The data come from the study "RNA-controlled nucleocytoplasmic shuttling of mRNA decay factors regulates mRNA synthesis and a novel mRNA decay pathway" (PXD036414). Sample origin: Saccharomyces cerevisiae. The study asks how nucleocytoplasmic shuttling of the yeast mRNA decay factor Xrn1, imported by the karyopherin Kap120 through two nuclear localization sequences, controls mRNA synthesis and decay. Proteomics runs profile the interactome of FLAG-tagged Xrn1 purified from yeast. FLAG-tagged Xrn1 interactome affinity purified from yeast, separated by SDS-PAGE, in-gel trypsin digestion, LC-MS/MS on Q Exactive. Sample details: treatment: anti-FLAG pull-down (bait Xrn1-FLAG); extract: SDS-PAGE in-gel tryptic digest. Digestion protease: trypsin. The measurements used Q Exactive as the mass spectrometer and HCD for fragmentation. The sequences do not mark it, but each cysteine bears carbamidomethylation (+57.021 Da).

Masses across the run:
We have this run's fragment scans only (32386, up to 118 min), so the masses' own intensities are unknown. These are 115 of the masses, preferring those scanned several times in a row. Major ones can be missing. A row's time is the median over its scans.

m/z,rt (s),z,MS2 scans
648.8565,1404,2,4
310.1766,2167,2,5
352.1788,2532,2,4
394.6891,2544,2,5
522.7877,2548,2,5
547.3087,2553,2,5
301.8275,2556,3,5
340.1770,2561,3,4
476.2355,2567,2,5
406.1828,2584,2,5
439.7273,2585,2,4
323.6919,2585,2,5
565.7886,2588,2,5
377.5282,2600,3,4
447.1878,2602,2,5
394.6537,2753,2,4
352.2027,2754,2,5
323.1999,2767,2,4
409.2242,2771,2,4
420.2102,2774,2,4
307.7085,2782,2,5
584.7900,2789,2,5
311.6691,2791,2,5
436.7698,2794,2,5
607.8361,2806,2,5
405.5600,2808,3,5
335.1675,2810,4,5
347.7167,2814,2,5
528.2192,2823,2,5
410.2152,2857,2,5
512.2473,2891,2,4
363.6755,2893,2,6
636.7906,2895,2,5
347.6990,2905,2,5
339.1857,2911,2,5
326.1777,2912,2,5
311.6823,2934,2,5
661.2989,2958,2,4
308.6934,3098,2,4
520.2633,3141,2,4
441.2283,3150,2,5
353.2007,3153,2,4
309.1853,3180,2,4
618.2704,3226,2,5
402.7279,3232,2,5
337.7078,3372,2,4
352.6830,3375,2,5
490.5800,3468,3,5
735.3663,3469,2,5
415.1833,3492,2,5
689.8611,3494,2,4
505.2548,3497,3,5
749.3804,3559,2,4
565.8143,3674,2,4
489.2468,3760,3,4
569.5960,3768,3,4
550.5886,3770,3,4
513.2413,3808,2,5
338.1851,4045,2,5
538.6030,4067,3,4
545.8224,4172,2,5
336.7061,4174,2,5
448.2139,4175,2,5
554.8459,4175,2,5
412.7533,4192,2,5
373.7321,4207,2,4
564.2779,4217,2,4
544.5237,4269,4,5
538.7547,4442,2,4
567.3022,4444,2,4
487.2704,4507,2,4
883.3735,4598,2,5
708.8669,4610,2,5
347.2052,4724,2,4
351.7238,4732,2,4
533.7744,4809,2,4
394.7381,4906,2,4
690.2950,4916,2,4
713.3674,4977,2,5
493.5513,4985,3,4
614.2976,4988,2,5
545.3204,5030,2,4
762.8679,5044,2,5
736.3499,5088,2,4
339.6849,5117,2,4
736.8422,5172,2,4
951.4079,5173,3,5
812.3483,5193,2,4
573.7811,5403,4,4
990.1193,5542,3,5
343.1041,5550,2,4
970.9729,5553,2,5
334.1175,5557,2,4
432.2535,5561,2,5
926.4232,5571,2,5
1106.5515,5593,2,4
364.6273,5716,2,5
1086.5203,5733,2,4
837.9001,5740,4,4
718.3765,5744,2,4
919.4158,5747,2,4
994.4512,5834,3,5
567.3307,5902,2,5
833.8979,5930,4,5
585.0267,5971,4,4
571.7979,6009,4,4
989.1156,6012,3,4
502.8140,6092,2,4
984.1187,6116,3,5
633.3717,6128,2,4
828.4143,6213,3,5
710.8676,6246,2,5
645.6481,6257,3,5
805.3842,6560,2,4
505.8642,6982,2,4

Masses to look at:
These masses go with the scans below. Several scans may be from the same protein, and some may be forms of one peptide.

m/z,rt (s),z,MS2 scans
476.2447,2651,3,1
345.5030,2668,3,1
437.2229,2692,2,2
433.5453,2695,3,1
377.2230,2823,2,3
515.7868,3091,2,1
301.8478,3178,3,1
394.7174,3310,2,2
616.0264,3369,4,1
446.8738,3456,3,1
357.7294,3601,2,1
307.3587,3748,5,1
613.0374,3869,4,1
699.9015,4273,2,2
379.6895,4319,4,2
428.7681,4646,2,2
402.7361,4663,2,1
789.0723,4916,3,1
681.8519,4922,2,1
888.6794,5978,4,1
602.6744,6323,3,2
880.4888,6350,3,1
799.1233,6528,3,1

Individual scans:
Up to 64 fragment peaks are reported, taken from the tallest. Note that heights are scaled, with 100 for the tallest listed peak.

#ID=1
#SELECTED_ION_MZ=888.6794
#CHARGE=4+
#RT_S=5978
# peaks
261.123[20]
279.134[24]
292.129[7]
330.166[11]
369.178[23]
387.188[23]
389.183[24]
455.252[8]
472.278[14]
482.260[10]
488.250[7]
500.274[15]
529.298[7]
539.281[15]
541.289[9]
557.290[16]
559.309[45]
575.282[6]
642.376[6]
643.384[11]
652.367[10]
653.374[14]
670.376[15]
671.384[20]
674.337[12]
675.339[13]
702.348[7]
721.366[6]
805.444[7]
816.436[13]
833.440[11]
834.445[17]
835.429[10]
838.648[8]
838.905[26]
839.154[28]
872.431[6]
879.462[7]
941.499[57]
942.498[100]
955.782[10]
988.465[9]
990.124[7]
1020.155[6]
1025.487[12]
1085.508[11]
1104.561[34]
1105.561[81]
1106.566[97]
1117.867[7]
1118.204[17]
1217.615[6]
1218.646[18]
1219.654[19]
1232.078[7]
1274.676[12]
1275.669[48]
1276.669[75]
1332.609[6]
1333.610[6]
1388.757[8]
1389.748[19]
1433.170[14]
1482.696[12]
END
Likeliest peptide: unknown

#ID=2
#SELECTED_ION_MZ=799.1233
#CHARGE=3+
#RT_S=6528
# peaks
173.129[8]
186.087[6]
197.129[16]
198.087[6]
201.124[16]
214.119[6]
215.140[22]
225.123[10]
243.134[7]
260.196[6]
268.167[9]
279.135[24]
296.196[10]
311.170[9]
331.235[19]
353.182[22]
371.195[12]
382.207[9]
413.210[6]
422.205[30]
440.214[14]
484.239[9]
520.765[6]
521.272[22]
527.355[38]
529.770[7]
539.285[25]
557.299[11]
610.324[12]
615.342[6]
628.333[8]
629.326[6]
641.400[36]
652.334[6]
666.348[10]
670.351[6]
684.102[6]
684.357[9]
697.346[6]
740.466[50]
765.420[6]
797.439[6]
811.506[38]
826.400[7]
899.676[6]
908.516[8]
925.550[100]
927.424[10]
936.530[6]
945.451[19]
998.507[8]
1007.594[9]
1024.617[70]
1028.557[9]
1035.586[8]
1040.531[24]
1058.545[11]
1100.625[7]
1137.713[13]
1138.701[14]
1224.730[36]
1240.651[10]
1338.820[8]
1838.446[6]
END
Likeliest peptide: EIQSVASETLISIVNAVNPVAIK
Chance of being right: 99%
Peak labels: 173.129 (internal IS-CO) | 186.087 (internal NA) | 197.129 (internal PV) | 201.124 (internal IS) | 214.119 (internal VN) | 215.140 (a2) | 225.123 (b2-H2O) | 243.134 (b2) | 260.196 (y2) | 268.167 (internal PVA) | 311.170 (internal VNP) | 331.235 (y3) | 353.182 (b3-H2O) | 371.195 (b3) | 382.207 (internal AVNP) | 440.214 (b4-H2O) | 527.355 (y5) | 539.285 (b5-H2O) | 557.299 (b5) | 610.324 (b6-H2O) | 628.333 (b6) | 641.400 (y6) | 697.346 (b7-H2O) | 740.466 (y7) | 811.506 (y8) | 826.400 (b8-H2O) | 908.516 (y9-NH3) | 925.550 (y9) | 945.451 (b9) | 1007.594 (y10-NH3) | 1024.617 (y10) | 1040.531 (b10-H2O) | 1058.545 (b10) | 1137.713 (y11) | 1224.730 (y12) | 1240.651 (b12-H2O)

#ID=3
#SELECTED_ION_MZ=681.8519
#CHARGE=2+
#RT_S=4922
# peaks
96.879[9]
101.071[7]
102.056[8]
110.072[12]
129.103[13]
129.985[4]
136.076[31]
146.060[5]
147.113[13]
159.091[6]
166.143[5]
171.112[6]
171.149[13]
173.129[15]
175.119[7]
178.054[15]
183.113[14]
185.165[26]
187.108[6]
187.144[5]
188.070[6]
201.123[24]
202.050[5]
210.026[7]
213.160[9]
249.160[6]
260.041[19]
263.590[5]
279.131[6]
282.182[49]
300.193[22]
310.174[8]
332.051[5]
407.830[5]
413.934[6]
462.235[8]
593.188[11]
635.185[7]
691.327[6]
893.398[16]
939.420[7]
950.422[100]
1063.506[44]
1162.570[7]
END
Likeliest peptide: LSVIGSDQTWEK
Chance of being right: 99%
Peak labels: 101.071 (immonium Q) | 102.056 (immonium E) | 129.103 (y1-H2O) | 147.113 (y1) | 159.091 (immonium W) | 171.112 (internal IG) | 173.129 (a2) | 183.113 (b2-H2O) | 185.165 (internal VI-CO) | 187.108 (internal SV) | 201.123 (b2) | 213.160 (internal VI) | 282.182 (b3-H2O) | 300.193 (b3) | 462.235 (y3) | 893.398 (y7) | 950.422 (y8) | 1063.506 (y9) | 1162.570 (y10)

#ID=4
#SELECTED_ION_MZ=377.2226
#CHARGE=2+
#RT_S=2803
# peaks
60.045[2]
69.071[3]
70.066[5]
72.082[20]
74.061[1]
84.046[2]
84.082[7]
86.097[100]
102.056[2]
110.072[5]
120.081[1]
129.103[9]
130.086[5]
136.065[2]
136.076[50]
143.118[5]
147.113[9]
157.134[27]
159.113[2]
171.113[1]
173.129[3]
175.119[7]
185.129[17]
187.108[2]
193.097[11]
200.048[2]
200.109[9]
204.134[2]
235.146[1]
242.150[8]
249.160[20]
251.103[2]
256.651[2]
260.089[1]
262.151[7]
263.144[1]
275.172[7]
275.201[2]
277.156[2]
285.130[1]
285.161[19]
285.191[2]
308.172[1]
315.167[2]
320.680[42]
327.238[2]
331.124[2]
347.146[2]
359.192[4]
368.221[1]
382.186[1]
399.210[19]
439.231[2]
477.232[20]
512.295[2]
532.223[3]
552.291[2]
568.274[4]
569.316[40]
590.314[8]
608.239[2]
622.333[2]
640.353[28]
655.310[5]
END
Likeliest peptide: IAGIHSR
Chance of being right: 98%
Peak labels: 60.045 (immonium S) | 86.097 (immonium L/I) | 110.072 (immonium H) | 143.118 (internal GI-CO) | 157.134 (a2) | 171.113 (internal GI) | 175.119 (y1) | 185.129 (b2) | 242.150 (b3) | 256.651 (y4^2) | 262.151 (y2) | 285.161 (y5^2) | 308.172 (internal GIH) | 320.680 (y6^2) | 368.221 (prec-H2O^2) | 382.186 (y3-NH3) | 399.210 (y3) | 512.295 (y4) | 552.291 (y5-NH3) | 569.316 (y5) | 640.353 (y6)

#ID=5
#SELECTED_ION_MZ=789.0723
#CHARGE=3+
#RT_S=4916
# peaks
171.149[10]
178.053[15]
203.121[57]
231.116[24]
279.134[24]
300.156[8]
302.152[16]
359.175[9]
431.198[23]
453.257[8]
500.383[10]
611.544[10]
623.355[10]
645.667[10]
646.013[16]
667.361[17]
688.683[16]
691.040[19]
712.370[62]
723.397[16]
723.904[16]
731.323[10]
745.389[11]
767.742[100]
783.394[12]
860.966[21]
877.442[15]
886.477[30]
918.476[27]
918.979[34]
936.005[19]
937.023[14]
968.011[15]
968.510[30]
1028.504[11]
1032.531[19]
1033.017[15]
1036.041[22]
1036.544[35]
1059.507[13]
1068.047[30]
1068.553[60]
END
Likeliest peptide: MVAEVDM(ox)KEALASGQFRPLTR
Chance of being right: 90%
Peak labels: 203.121 (a2) | 231.116 (b2) | 300.156 (internal VAE) | 302.152 (b3) | 431.198 (b4) | 623.355 (y11^2) | 712.370 (y19^3) | 723.397 (y13^2) | 723.904 (y13^2 isotope) | 745.389 (y20^3) | 767.742 (prec-CH4SO^3) | 783.394 (prec-NH3^3) | 860.966 (y15^2) | 886.477 (y16-CH4SO^2) | 918.476 (y16^2) | 918.979 (y16^2 isotope) | 936.005 (y17-CH4SO^2) | 968.011 (y17^2) | 968.510 (y17^2 isotope) | 1032.531 (y18^2) | 1068.047 (y19^2) | 1068.553 (y19^2 isotope)

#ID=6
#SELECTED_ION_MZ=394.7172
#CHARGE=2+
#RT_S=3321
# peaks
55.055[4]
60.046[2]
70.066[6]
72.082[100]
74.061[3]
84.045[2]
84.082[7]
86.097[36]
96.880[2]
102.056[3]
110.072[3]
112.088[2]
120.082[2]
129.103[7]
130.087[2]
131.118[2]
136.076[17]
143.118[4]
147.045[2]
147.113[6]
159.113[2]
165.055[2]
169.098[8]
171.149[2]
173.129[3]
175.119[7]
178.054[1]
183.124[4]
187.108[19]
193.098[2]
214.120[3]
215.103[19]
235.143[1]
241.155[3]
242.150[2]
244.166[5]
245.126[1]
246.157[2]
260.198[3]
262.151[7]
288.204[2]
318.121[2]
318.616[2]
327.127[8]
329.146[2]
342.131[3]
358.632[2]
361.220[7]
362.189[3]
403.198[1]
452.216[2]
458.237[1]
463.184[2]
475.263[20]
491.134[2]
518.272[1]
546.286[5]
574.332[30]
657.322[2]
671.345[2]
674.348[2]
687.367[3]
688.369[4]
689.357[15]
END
Likeliest peptide: VDVNVSR
Chance of being right: 99%
Peak labels: 60.046 (immonium S) | 72.082 (immonium V) | 112.088 (immonium R-NH3) | 175.119 (y1) | 187.108 (a2) | 214.120 (internal VN) | 215.103 (b2) | 245.126 (y2-NH3) | 262.151 (y2) | 329.146 (internal DVN) | 361.220 (y3) | 458.237 (y4-NH3) | 475.263 (y4) | 574.332 (y5) | 671.345 (y6-H2O) | 689.357 (y6)

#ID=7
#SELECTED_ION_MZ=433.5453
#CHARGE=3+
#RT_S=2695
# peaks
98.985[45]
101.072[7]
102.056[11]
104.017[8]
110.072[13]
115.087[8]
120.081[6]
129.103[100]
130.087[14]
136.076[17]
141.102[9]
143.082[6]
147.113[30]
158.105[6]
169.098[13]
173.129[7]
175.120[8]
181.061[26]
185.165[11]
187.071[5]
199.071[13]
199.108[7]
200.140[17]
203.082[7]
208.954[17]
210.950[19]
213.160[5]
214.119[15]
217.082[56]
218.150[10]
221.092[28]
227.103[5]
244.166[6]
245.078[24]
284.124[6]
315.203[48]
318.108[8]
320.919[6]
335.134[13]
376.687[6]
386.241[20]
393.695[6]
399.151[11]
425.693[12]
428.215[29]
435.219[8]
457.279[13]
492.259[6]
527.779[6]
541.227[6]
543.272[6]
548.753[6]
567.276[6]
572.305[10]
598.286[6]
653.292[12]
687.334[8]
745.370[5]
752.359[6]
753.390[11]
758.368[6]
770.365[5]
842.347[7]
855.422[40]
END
Likeliest peptide: DEAKPADDAAPAK
Chance of being right: 99%
Peak labels: 102.056 (immonium E) | 129.103 (y1-H2O) | 130.087 (y1-NH3) | 147.113 (y1) | 158.105 (y3^2) | 200.140 (y2-H2O) | 217.082 (a2) | 218.150 (y2) | 245.078 (b2) | 284.124 (internal PAD) | 315.203 (y3) | 386.241 (y4) | 399.151 (internal PADD) | 428.215 (y9^2) | 457.279 (y5) | 492.259 (y10^2) | 527.779 (y11^2) | 541.227 (internal PADDAA) | 572.305 (y6) | 687.334 (y7) | 758.368 (y8) | 842.347 (b8) | 855.422 (y9)

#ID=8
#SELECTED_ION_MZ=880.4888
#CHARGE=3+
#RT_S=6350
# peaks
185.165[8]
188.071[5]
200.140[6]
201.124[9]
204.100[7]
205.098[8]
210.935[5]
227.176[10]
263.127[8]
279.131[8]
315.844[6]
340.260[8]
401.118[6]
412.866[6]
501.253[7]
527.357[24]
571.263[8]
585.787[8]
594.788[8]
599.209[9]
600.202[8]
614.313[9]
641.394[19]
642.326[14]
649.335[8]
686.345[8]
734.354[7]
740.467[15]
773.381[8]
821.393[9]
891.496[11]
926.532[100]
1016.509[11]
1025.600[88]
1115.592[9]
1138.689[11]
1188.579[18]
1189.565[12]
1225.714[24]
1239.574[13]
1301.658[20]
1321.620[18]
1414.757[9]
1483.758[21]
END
Against scan 2, the neutral mass is about 244.10 Da heavier. Recurring here: that scan's y5, y6 and y7.
Likeliest peptide: DKEIQSVASETLISIVN(deam)AVNPVAIK
Chance of being right: 85%
Peak labels: 201.124 (internal IS) | 227.176 (internal LI) | 527.357 (y5) | 585.787 (b11-H2O^2) | 594.788 (b11^2) | 614.313 (b5) | 641.394 (y6) | 642.326 (b12-H2O^2) | 740.467 (y7) | 926.532 (y9) | 1025.600 (y10) | 1138.689 (y11) | 1188.579 (b11) | 1225.714 (y12) | 1301.658 (b12) | 1414.757 (b13) | 1483.758 (b14-H2O)

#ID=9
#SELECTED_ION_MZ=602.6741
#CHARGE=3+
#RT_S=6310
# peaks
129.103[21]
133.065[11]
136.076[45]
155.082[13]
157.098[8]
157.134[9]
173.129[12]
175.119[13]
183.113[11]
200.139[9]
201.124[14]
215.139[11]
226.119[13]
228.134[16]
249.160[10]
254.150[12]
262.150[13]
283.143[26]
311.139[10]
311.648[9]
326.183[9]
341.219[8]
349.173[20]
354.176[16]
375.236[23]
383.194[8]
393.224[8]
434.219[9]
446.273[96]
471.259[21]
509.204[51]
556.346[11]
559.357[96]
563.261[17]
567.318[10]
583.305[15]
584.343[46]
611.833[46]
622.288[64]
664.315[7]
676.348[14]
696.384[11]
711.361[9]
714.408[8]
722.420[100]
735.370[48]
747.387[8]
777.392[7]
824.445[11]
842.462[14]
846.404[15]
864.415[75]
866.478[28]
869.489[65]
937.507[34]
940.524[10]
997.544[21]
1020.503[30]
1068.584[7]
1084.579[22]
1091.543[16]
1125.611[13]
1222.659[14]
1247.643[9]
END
Likeliest peptide: DKNIIPGAGAFYIALSR
Chance of being right: 90%
Peak labels: 136.076 (immonium Y) | 155.082 (internal PG) | 173.129 (internal LS-CO) | 175.119 (y1) | 183.113 (internal LS-H2O) | 200.139 (internal NI-CO) | 201.124 (internal LS) | 226.119 (b2-H2O) | 228.134 (internal NI) | 262.150 (y2) | 283.143 (internal FY-CO) | 311.139 (internal FY) | 341.219 (internal NII) | 354.176 (internal PGAGA) | 375.236 (y3) | 446.273 (y4) | 471.259 (b4) | 556.346 (a5) | 559.357 (y5) | 567.318 (b5-NH3) | 584.343 (b5) | 611.833 (y12^2) | 722.420 (y6) | 866.478 (b9) | 869.489 (y7) | 937.507 (b10) | 940.524 (y8) | 997.544 (y9) | 1068.584 (y10) | 1084.579 (b11) | 1125.611 (y11) | 1222.659 (y12) | 1247.643 (b12)

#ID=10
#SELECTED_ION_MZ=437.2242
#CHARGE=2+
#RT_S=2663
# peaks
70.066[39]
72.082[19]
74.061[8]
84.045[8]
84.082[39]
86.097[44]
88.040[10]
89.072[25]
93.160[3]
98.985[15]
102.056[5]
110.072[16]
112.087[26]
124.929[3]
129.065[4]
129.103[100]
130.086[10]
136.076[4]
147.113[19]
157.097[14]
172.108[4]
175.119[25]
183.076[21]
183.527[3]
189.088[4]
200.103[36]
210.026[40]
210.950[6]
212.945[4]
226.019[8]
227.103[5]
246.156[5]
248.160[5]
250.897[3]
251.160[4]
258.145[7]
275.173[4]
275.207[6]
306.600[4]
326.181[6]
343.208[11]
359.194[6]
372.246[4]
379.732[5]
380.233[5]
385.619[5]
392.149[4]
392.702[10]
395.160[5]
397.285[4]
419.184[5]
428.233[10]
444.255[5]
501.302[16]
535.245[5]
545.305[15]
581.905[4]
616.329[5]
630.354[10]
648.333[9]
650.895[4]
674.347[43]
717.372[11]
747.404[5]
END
Likeliest peptide: AQETTPAR
Chance of being right: 99%
Peak labels: 70.066 (immonium P) | 74.061 (immonium T) | 84.045 (immonium E-H2O) | 102.056 (immonium E) | 112.087 (immonium R-NH3) | 172.108 (a2) | 175.119 (y1) | 183.076 (b2-NH3) | 200.103 (b2) | 246.156 (y2) | 326.181 (y3-NH3) | 343.208 (y3) | 392.702 (y7-H2O^2) | 444.255 (y4) | 545.305 (y5) | 674.347 (y6)

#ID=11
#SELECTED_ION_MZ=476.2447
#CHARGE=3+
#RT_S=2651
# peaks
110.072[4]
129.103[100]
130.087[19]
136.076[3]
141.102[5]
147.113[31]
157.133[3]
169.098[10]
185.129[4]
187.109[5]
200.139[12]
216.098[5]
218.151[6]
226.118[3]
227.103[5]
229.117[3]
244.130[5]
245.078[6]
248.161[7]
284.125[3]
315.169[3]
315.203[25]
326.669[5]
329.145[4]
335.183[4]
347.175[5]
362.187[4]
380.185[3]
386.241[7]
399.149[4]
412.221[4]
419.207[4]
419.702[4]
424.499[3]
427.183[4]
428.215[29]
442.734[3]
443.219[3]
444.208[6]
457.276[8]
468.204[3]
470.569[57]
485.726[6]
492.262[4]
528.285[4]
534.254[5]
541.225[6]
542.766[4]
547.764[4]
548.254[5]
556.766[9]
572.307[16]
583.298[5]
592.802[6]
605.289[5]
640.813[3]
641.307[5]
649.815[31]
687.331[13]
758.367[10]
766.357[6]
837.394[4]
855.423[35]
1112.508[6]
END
Relative to scan 7, this peptide measures about 128.10 Da heavier. The peaks in common include that scan's y1, y2, y3, y4, y5, y7, y8 and y10^2.
Likeliest peptide: KDEAKPADDAAPAK
Chance of being right: 99%
Peak labels: 129.103 (y1-H2O) | 130.087 (y1-NH3) | 141.102 (internal PA-CO) | 147.113 (y1) | 169.098 (internal PA) | 200.139 (y2-H2O) | 218.151 (y2) | 226.118 (b2-H2O) | 227.103 (b2-NH3) | 244.130 (b2) | 245.078 (internal DE) | 284.125 (internal PAD) | 315.203 (y3) | 326.669 (b6-NH3^2) | 335.183 (b6^2) | 362.187 (b7-NH3^2) | 386.241 (y4) | 399.149 (internal PADD) | 412.221 (internal KPAD) | 419.207 (b8-H2O^2) | 419.702 (b8-NH3^2) | 427.183 (b4-NH3) | 428.215 (b8^2) | 444.208 (b4) | 457.276 (y5) | 470.569 (prec-NH3^3) | 485.726 (b9^2) | 492.262 (y10^2) | 541.225 (internal PADDAA) | 547.764 (b11-H2O^2) | 548.254 (b11-NH3^2) | 556.766 (b11^2) | 572.307 (b5) | 583.298 (y12-H2O^2) | 605.289 (b12^2) | 640.813 (b13^2) | 641.307 (y13-NH3^2) | 649.815 (y13^2) | 687.331 (y7) | 758.367 (y8) | 855.423 (b8)

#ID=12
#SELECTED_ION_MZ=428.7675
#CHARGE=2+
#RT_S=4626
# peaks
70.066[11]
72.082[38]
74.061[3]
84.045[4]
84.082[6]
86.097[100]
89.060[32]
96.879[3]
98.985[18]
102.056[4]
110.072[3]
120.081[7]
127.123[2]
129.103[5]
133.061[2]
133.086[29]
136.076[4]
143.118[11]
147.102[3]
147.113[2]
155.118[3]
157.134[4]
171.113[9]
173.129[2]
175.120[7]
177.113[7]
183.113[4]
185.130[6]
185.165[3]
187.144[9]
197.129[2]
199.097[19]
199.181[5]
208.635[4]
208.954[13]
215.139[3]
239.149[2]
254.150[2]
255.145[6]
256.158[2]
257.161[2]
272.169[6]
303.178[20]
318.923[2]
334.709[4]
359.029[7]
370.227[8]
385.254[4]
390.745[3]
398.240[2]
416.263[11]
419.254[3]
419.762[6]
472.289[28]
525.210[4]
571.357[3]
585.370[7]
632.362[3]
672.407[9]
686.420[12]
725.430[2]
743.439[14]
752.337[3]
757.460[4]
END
Likeliest peptide: IKETLPR
Chance of being right: 30%
Peak labels: 70.066 (immonium P) | 74.061 (immonium T) | 84.045 (immonium E-H2O) | 84.082 (immonium K-NH3) | 86.097 (immonium L/I) | 102.056 (immonium E) | 175.120 (y1) | 255.145 (y2-NH3) | 272.169 (y2) | 385.254 (y3) | 419.762 (prec-H2O^2) | 585.370 (b5) | 725.430 (y6-H2O) | 743.439 (y6)

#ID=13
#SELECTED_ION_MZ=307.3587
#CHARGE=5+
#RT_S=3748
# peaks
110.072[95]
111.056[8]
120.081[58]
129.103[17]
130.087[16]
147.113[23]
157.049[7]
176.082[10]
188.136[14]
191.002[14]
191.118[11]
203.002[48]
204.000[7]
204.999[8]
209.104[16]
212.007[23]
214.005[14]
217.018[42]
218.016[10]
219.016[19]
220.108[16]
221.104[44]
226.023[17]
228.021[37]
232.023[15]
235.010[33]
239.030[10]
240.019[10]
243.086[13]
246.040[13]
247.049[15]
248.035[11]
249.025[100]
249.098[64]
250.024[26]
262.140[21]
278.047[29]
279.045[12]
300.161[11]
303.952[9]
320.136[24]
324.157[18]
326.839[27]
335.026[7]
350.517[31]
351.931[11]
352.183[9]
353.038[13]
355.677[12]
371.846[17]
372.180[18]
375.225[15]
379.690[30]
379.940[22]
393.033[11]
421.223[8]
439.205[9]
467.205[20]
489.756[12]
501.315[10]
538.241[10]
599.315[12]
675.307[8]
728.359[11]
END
Likeliest peptide: QHAFAHIESHLDK
Chance of being right: 99%
Peak labels: 110.072 (immonium H) | 120.081 (immonium F) | 129.103 (y1-H2O) | 130.087 (y1-NH3) | 147.113 (y1) | 249.098 (b2-NH3) | 262.140 (y2) | 300.161 (y5^2) | 303.952 (prec-NH3^5) | 320.136 (b3-NH3) | 326.839 (y8^3) | 350.517 (y9^3) | 355.677 (y6-H2O^2) | 375.225 (y3) | 421.223 (y7^2) | 467.205 (b4-NH3) | 489.756 (y8^2) | 538.241 (b5-NH3) | 599.315 (y5) | 675.307 (b6-NH3) | 728.359 (y6)

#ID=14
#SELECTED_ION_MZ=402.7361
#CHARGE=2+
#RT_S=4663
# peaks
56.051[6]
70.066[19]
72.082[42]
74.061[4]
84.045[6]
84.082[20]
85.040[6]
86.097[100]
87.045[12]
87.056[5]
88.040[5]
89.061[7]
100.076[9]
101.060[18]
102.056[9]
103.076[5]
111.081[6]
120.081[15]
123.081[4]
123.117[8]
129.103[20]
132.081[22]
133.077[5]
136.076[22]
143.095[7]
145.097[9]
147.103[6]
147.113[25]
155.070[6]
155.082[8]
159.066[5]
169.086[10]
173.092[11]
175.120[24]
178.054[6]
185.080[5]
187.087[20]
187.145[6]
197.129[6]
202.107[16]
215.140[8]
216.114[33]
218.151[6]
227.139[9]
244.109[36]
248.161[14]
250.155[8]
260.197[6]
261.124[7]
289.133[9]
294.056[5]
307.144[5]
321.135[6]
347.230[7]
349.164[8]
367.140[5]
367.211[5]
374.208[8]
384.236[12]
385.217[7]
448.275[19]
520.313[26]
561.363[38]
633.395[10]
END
Likeliest peptide: GWITVTK
Chance of being right: 99%
Peak labels: 72.082 (immonium V) | 74.061 (immonium T) | 84.082 (immonium K-NH3) | 86.097 (immonium L/I) | 129.103 (y1-H2O) | 147.113 (y1) | 216.114 (a2) | 244.109 (b2) | 248.161 (y2) | 347.230 (y3) | 448.275 (y4) | 561.363 (y5)

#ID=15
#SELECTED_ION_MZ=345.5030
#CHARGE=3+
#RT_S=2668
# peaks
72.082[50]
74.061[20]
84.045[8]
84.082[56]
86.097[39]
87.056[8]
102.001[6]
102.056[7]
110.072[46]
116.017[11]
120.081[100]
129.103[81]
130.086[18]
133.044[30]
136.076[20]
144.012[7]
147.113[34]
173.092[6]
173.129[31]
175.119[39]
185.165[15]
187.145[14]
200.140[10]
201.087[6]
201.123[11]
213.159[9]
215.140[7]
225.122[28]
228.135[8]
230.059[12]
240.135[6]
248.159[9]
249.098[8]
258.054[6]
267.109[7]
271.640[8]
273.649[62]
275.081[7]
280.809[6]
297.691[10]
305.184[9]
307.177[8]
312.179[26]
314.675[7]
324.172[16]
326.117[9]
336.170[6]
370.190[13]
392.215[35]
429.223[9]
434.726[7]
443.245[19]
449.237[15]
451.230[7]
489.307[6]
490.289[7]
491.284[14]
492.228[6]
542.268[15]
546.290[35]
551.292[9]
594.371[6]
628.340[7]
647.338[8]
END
Likeliest peptide: CNLTPHHR
Chance of being right: 99%
Peak labels: 74.061 (immonium T) | 86.097 (immonium L/I) | 87.056 (immonium N) | 110.072 (immonium H) | 133.044 (a1) | 175.119 (y1) | 225.122 (y3^2) | 258.054 (b2-NH3) | 273.649 (y4^2) | 275.081 (b2) | 312.179 (y2) | 324.172 (y5^2) | 429.223 (y7-NH3^2) | 449.237 (y3) | 546.290 (y4) | 647.338 (y5)
Likely co-fragmented peptide: FKEHVSGTK (3+), giving 147.113 (y1) | 248.159 (y2) | 305.184 (y3) | 392.215 (y4) | 491.284 (y5) | 628.340 (y6)

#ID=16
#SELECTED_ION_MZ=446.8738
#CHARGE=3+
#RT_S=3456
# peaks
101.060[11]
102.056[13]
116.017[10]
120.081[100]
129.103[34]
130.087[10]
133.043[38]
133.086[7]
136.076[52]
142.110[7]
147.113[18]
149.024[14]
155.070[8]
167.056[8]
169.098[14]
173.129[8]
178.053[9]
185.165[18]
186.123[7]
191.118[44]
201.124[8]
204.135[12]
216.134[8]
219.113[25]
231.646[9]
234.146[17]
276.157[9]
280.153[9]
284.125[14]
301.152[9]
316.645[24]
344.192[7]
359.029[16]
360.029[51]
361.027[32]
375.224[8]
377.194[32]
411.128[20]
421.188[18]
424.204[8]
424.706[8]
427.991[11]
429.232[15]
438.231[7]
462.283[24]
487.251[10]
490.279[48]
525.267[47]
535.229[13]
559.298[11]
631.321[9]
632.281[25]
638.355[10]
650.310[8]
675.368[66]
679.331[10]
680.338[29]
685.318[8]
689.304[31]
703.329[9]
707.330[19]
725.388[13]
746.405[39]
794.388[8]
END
Likeliest peptide: RYGICGPNGCGK
Chance of being right: 99%
Peak labels: 129.103 (y1-H2O) | 130.087 (y1-NH3) | 133.043 (immonium C(cam)) | 136.076 (immonium Y) | 147.113 (y1) | 186.123 (y2-H2O) | 204.135 (y2) | 316.645 (y6^2) | 377.194 (b3) | 421.188 (y4) | 462.283 (a4) | 490.279 (b4) | 535.229 (y5) | 632.281 (y6) | 650.310 (b5) | 679.331 (a6) | 689.304 (y7) | 707.330 (b6)
Likely co-fragmented peptide: SKAEAESLYQSK (3+), giving 216.134 (b2) | 234.146 (y2) | 487.251 (b5) | 525.267 (y4) | 638.355 (y5) | 703.329 (b7) | 725.388 (y6)

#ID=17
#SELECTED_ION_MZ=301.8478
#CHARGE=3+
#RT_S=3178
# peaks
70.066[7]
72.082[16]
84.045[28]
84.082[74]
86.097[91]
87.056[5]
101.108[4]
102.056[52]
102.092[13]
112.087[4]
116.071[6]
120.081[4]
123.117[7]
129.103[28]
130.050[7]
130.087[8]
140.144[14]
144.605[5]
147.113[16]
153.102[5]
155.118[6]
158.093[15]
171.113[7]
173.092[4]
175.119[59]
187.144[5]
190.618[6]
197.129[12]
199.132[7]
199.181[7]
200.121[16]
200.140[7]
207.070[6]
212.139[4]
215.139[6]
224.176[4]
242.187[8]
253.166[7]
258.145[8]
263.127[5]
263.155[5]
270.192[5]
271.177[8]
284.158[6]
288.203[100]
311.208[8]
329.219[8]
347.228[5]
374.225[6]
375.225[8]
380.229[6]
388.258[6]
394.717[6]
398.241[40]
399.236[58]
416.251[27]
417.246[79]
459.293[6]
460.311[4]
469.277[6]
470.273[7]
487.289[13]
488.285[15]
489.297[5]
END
Likeliest peptide: KLSSAELR
Chance of being right: 99%
Peak labels: 84.045 (immonium E-H2O) | 84.082 (immonium K-NH3) | 86.097 (immonium L/I) | 101.108 (a1) | 102.056 (immonium E) | 112.087 (immonium R-NH3) | 144.605 (y2^2) | 158.093 (y1-NH3) | 175.119 (y1) | 200.121 (y3-H2O^2) | 224.176 (b2-H2O) | 242.187 (b2) | 270.192 (y2-H2O) | 271.177 (y2-NH3) | 288.203 (y2) | 311.208 (b3-H2O) | 329.219 (b3) | 388.258 (a4) | 398.241 (b4-H2O) | 399.236 (y3-H2O) | 416.251 (b4) | 417.246 (y3) | 459.293 (a5) | 469.277 (b5-H2O) | 470.273 (y4-H2O) | 487.289 (b5) | 488.285 (y4)

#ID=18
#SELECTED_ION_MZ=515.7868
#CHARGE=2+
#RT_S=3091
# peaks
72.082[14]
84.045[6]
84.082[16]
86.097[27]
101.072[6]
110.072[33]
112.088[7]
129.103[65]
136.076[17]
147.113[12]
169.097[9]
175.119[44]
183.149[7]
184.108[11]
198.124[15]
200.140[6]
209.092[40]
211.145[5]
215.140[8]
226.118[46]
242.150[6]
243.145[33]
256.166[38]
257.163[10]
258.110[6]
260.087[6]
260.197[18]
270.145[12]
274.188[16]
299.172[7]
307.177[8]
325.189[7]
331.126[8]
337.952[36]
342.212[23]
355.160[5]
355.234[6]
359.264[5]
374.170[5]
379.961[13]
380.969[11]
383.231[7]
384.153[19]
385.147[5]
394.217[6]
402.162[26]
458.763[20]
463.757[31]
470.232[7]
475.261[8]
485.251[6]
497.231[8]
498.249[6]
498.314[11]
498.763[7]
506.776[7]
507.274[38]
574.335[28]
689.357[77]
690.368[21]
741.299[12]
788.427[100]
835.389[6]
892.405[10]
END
Against scan 6, the neutral mass is about 242.14 Da heavier. Recurring here: scan 6's y1, y4, y5 and y6.
Likeliest peptide: NKVDVNVSR
Chance of being right: 98%
Peak labels: 72.082 (immonium V) | 84.082 (immonium K-NH3) | 112.088 (immonium R-NH3) | 175.119 (y1) | 226.118 (b2-NH3) | 243.145 (b2) | 270.145 (b5-NH3^2) | 325.189 (b3-NH3) | 342.212 (b3) | 458.763 (y8^2) | 475.261 (y4) | 506.776 (prec-H2O^2) | 507.274 (prec-NH3^2) | 574.335 (y5) | 689.357 (y6) | 788.427 (y7)

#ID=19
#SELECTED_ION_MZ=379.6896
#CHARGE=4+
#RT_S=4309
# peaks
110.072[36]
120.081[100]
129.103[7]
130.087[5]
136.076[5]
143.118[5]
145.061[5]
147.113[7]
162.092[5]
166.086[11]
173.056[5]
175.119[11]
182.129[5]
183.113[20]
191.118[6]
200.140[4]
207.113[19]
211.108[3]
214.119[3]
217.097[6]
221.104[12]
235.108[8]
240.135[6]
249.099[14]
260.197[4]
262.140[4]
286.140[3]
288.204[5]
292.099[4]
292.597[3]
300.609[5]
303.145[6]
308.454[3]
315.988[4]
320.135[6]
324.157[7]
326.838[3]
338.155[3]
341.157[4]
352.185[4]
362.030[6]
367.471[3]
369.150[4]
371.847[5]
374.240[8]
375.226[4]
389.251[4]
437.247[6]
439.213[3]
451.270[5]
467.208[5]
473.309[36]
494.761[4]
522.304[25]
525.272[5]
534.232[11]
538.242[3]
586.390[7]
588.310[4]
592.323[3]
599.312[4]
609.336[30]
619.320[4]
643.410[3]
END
Compared with scan 13, this peptide measures about 17.03 Da lighter. Recurring here: scan 13's y1, y2, y3, y5 and y8^3.
Likeliest peptide: (pyro)-QHAFAHIESHLDK
Chance of being right: 99%
Peak labels: 110.072 (immonium H) | 120.081 (immonium F) | 129.103 (y1-H2O) | 130.087 (y1-NH3) | 147.113 (y1) | 221.104 (a2) | 249.099 (b2) | 262.140 (y2) | 320.135 (b3) | 326.838 (y8^3) | 338.155 (b6^2) | 375.226 (y3) | 439.213 (a4) | 467.208 (b4) | 525.272 (y9^2) | 538.242 (b5) | 599.312 (y5)

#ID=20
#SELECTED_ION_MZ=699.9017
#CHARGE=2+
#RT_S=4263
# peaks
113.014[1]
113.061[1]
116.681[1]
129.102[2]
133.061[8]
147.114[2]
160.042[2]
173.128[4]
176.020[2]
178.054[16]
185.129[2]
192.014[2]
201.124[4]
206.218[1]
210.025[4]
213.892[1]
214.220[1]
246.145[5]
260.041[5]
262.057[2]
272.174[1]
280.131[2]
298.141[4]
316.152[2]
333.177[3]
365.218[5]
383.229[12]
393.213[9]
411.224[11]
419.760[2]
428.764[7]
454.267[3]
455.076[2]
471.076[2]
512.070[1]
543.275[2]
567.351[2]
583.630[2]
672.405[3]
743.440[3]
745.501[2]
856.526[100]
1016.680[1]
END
Likeliest peptide: SILTQILSHTSAK
Chance of being right: 35%
Peak labels: 129.102 (y1-H2O) | 147.114 (y1) | 173.128 (a2) | 201.124 (b2) | 856.526 (b8)

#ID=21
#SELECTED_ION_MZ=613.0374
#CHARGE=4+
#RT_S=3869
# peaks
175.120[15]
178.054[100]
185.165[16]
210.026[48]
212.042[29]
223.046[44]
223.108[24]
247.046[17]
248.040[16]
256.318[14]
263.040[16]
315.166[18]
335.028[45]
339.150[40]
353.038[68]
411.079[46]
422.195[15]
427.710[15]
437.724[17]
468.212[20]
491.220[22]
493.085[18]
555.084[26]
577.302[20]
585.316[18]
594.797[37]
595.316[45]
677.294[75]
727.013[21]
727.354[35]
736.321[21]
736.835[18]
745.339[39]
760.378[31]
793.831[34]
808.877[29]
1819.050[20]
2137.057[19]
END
Likeliest peptide: none found

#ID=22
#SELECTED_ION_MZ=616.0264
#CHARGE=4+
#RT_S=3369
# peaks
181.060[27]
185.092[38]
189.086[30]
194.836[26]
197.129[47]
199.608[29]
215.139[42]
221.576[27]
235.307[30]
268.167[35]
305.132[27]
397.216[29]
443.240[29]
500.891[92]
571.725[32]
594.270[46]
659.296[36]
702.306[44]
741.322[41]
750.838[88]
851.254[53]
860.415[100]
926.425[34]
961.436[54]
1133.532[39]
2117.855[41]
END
Likeliest peptide: IKM(ox)EAEENPSETETNDSHLDR
Chance of being right: 60%
Peak labels: 500.891 (y13^3) | 594.270 (y10^2) | 702.306 (y12^2) | 750.838 (y13^2) | 961.436 (b8)

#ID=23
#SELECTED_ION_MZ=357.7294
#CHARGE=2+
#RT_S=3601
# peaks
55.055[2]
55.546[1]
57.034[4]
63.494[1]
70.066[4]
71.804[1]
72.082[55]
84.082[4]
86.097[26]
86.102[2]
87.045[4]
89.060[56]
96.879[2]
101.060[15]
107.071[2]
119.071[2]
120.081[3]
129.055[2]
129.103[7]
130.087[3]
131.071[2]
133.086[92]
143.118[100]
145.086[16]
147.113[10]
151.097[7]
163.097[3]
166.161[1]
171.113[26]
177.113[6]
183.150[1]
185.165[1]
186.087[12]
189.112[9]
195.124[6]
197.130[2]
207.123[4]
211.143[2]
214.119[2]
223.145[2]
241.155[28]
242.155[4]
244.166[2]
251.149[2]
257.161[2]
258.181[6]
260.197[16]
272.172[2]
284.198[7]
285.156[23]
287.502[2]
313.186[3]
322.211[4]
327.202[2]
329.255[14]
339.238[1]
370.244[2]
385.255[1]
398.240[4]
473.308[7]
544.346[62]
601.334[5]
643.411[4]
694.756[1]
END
Likeliest peptide: AVANVLK
Chance of being right: 75%
Peak labels: 72.082 (immonium V) | 84.082 (immonium K-NH3) | 86.097 (immonium L/I) | 129.103 (y1-H2O) | 130.087 (y1-NH3) | 143.118 (a2) | 147.113 (y1) | 171.113 (b2) | 186.087 (internal AN) | 214.119 (internal NV) | 260.197 (y2) | 285.156 (internal VAN) | 322.211 (y6^2) | 327.202 (internal NVL) | 398.240 (internal ANVL) | 473.308 (y4) | 544.346 (y5) | 643.411 (y6)

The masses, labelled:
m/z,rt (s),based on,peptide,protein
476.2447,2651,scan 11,KDEAKPADDAAPAK,TEF4
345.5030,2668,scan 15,CNLTPHHR,GUS1
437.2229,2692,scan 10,AQETTPAR,PBP1
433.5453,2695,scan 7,DEAKPADDAAPAK,TEF4
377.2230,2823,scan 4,IAGIHSR,YEF3 (or a close relative)
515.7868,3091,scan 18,NKVDVNVSR,GUS1
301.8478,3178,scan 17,KLSSAELR,YEF3 (or a close relative)
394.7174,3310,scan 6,VDVNVSR,GUS1
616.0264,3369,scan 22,IKM(ox)EAEENPSETETNDSHLDR (uncertain),"DOP1, if the peptide is right"
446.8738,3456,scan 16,RYGICGPNGCGK,YEF3
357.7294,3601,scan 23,AVANVLK (uncertain),"CCT6, if the peptide is right"
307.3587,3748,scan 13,QHAFAHIESHLDK,YEF3 (or a close relative)
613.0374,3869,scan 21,not assigned,-
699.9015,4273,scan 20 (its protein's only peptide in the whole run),SILTQILSHTSAK (only a guess),"YNR040W, if the peptide is right (rests on one peptide)"
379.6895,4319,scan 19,(pyro)-QHAFAHIESHLDK,YEF3 (or a close relative)
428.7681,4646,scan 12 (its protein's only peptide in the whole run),IKETLPR (only a guess),"GFD1, if the peptide is right (rests on one peptide)"
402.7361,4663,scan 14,GWITVTK,NVJ2
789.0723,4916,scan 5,MVAEVDM(ox)KEALASGQFRPLTR,YEF3
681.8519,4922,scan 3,LSVIGSDQTWEK,DOP1
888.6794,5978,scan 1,not assigned,-
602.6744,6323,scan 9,DKNIIPGAGAFYIALSR,CCT6
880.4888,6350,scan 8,DKEIQSVASETLISIVN(deam)AVNPVAIK,YEF3
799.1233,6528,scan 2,EIQSVASETLISIVNAVNPVAIK,YEF3

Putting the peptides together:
- Scans 2, 4, 5, 8, 13, 16, 17 and 19: 7 peptides of Elongation factor 3A (YEF3, P16521). These scans cover residues 103-127, 458-469, 738-750, 797-803, 852-872 and 1013-1020 of its 1044 residues. 3 of the peptides could also come from a close relative.
- Scans 6, 15 and 18: 3 peptides of Glutamate--tRNA ligase, cytoplasmic (GUS1, P46655). These scans cover residues 140-148 and 364-371 of its 708 residues.
- Scans 7 and 11: 2 peptides of Elongation factor 1-gamma 2 (TEF4, P36008). These scans cover residues 236-249 of its 412 residues.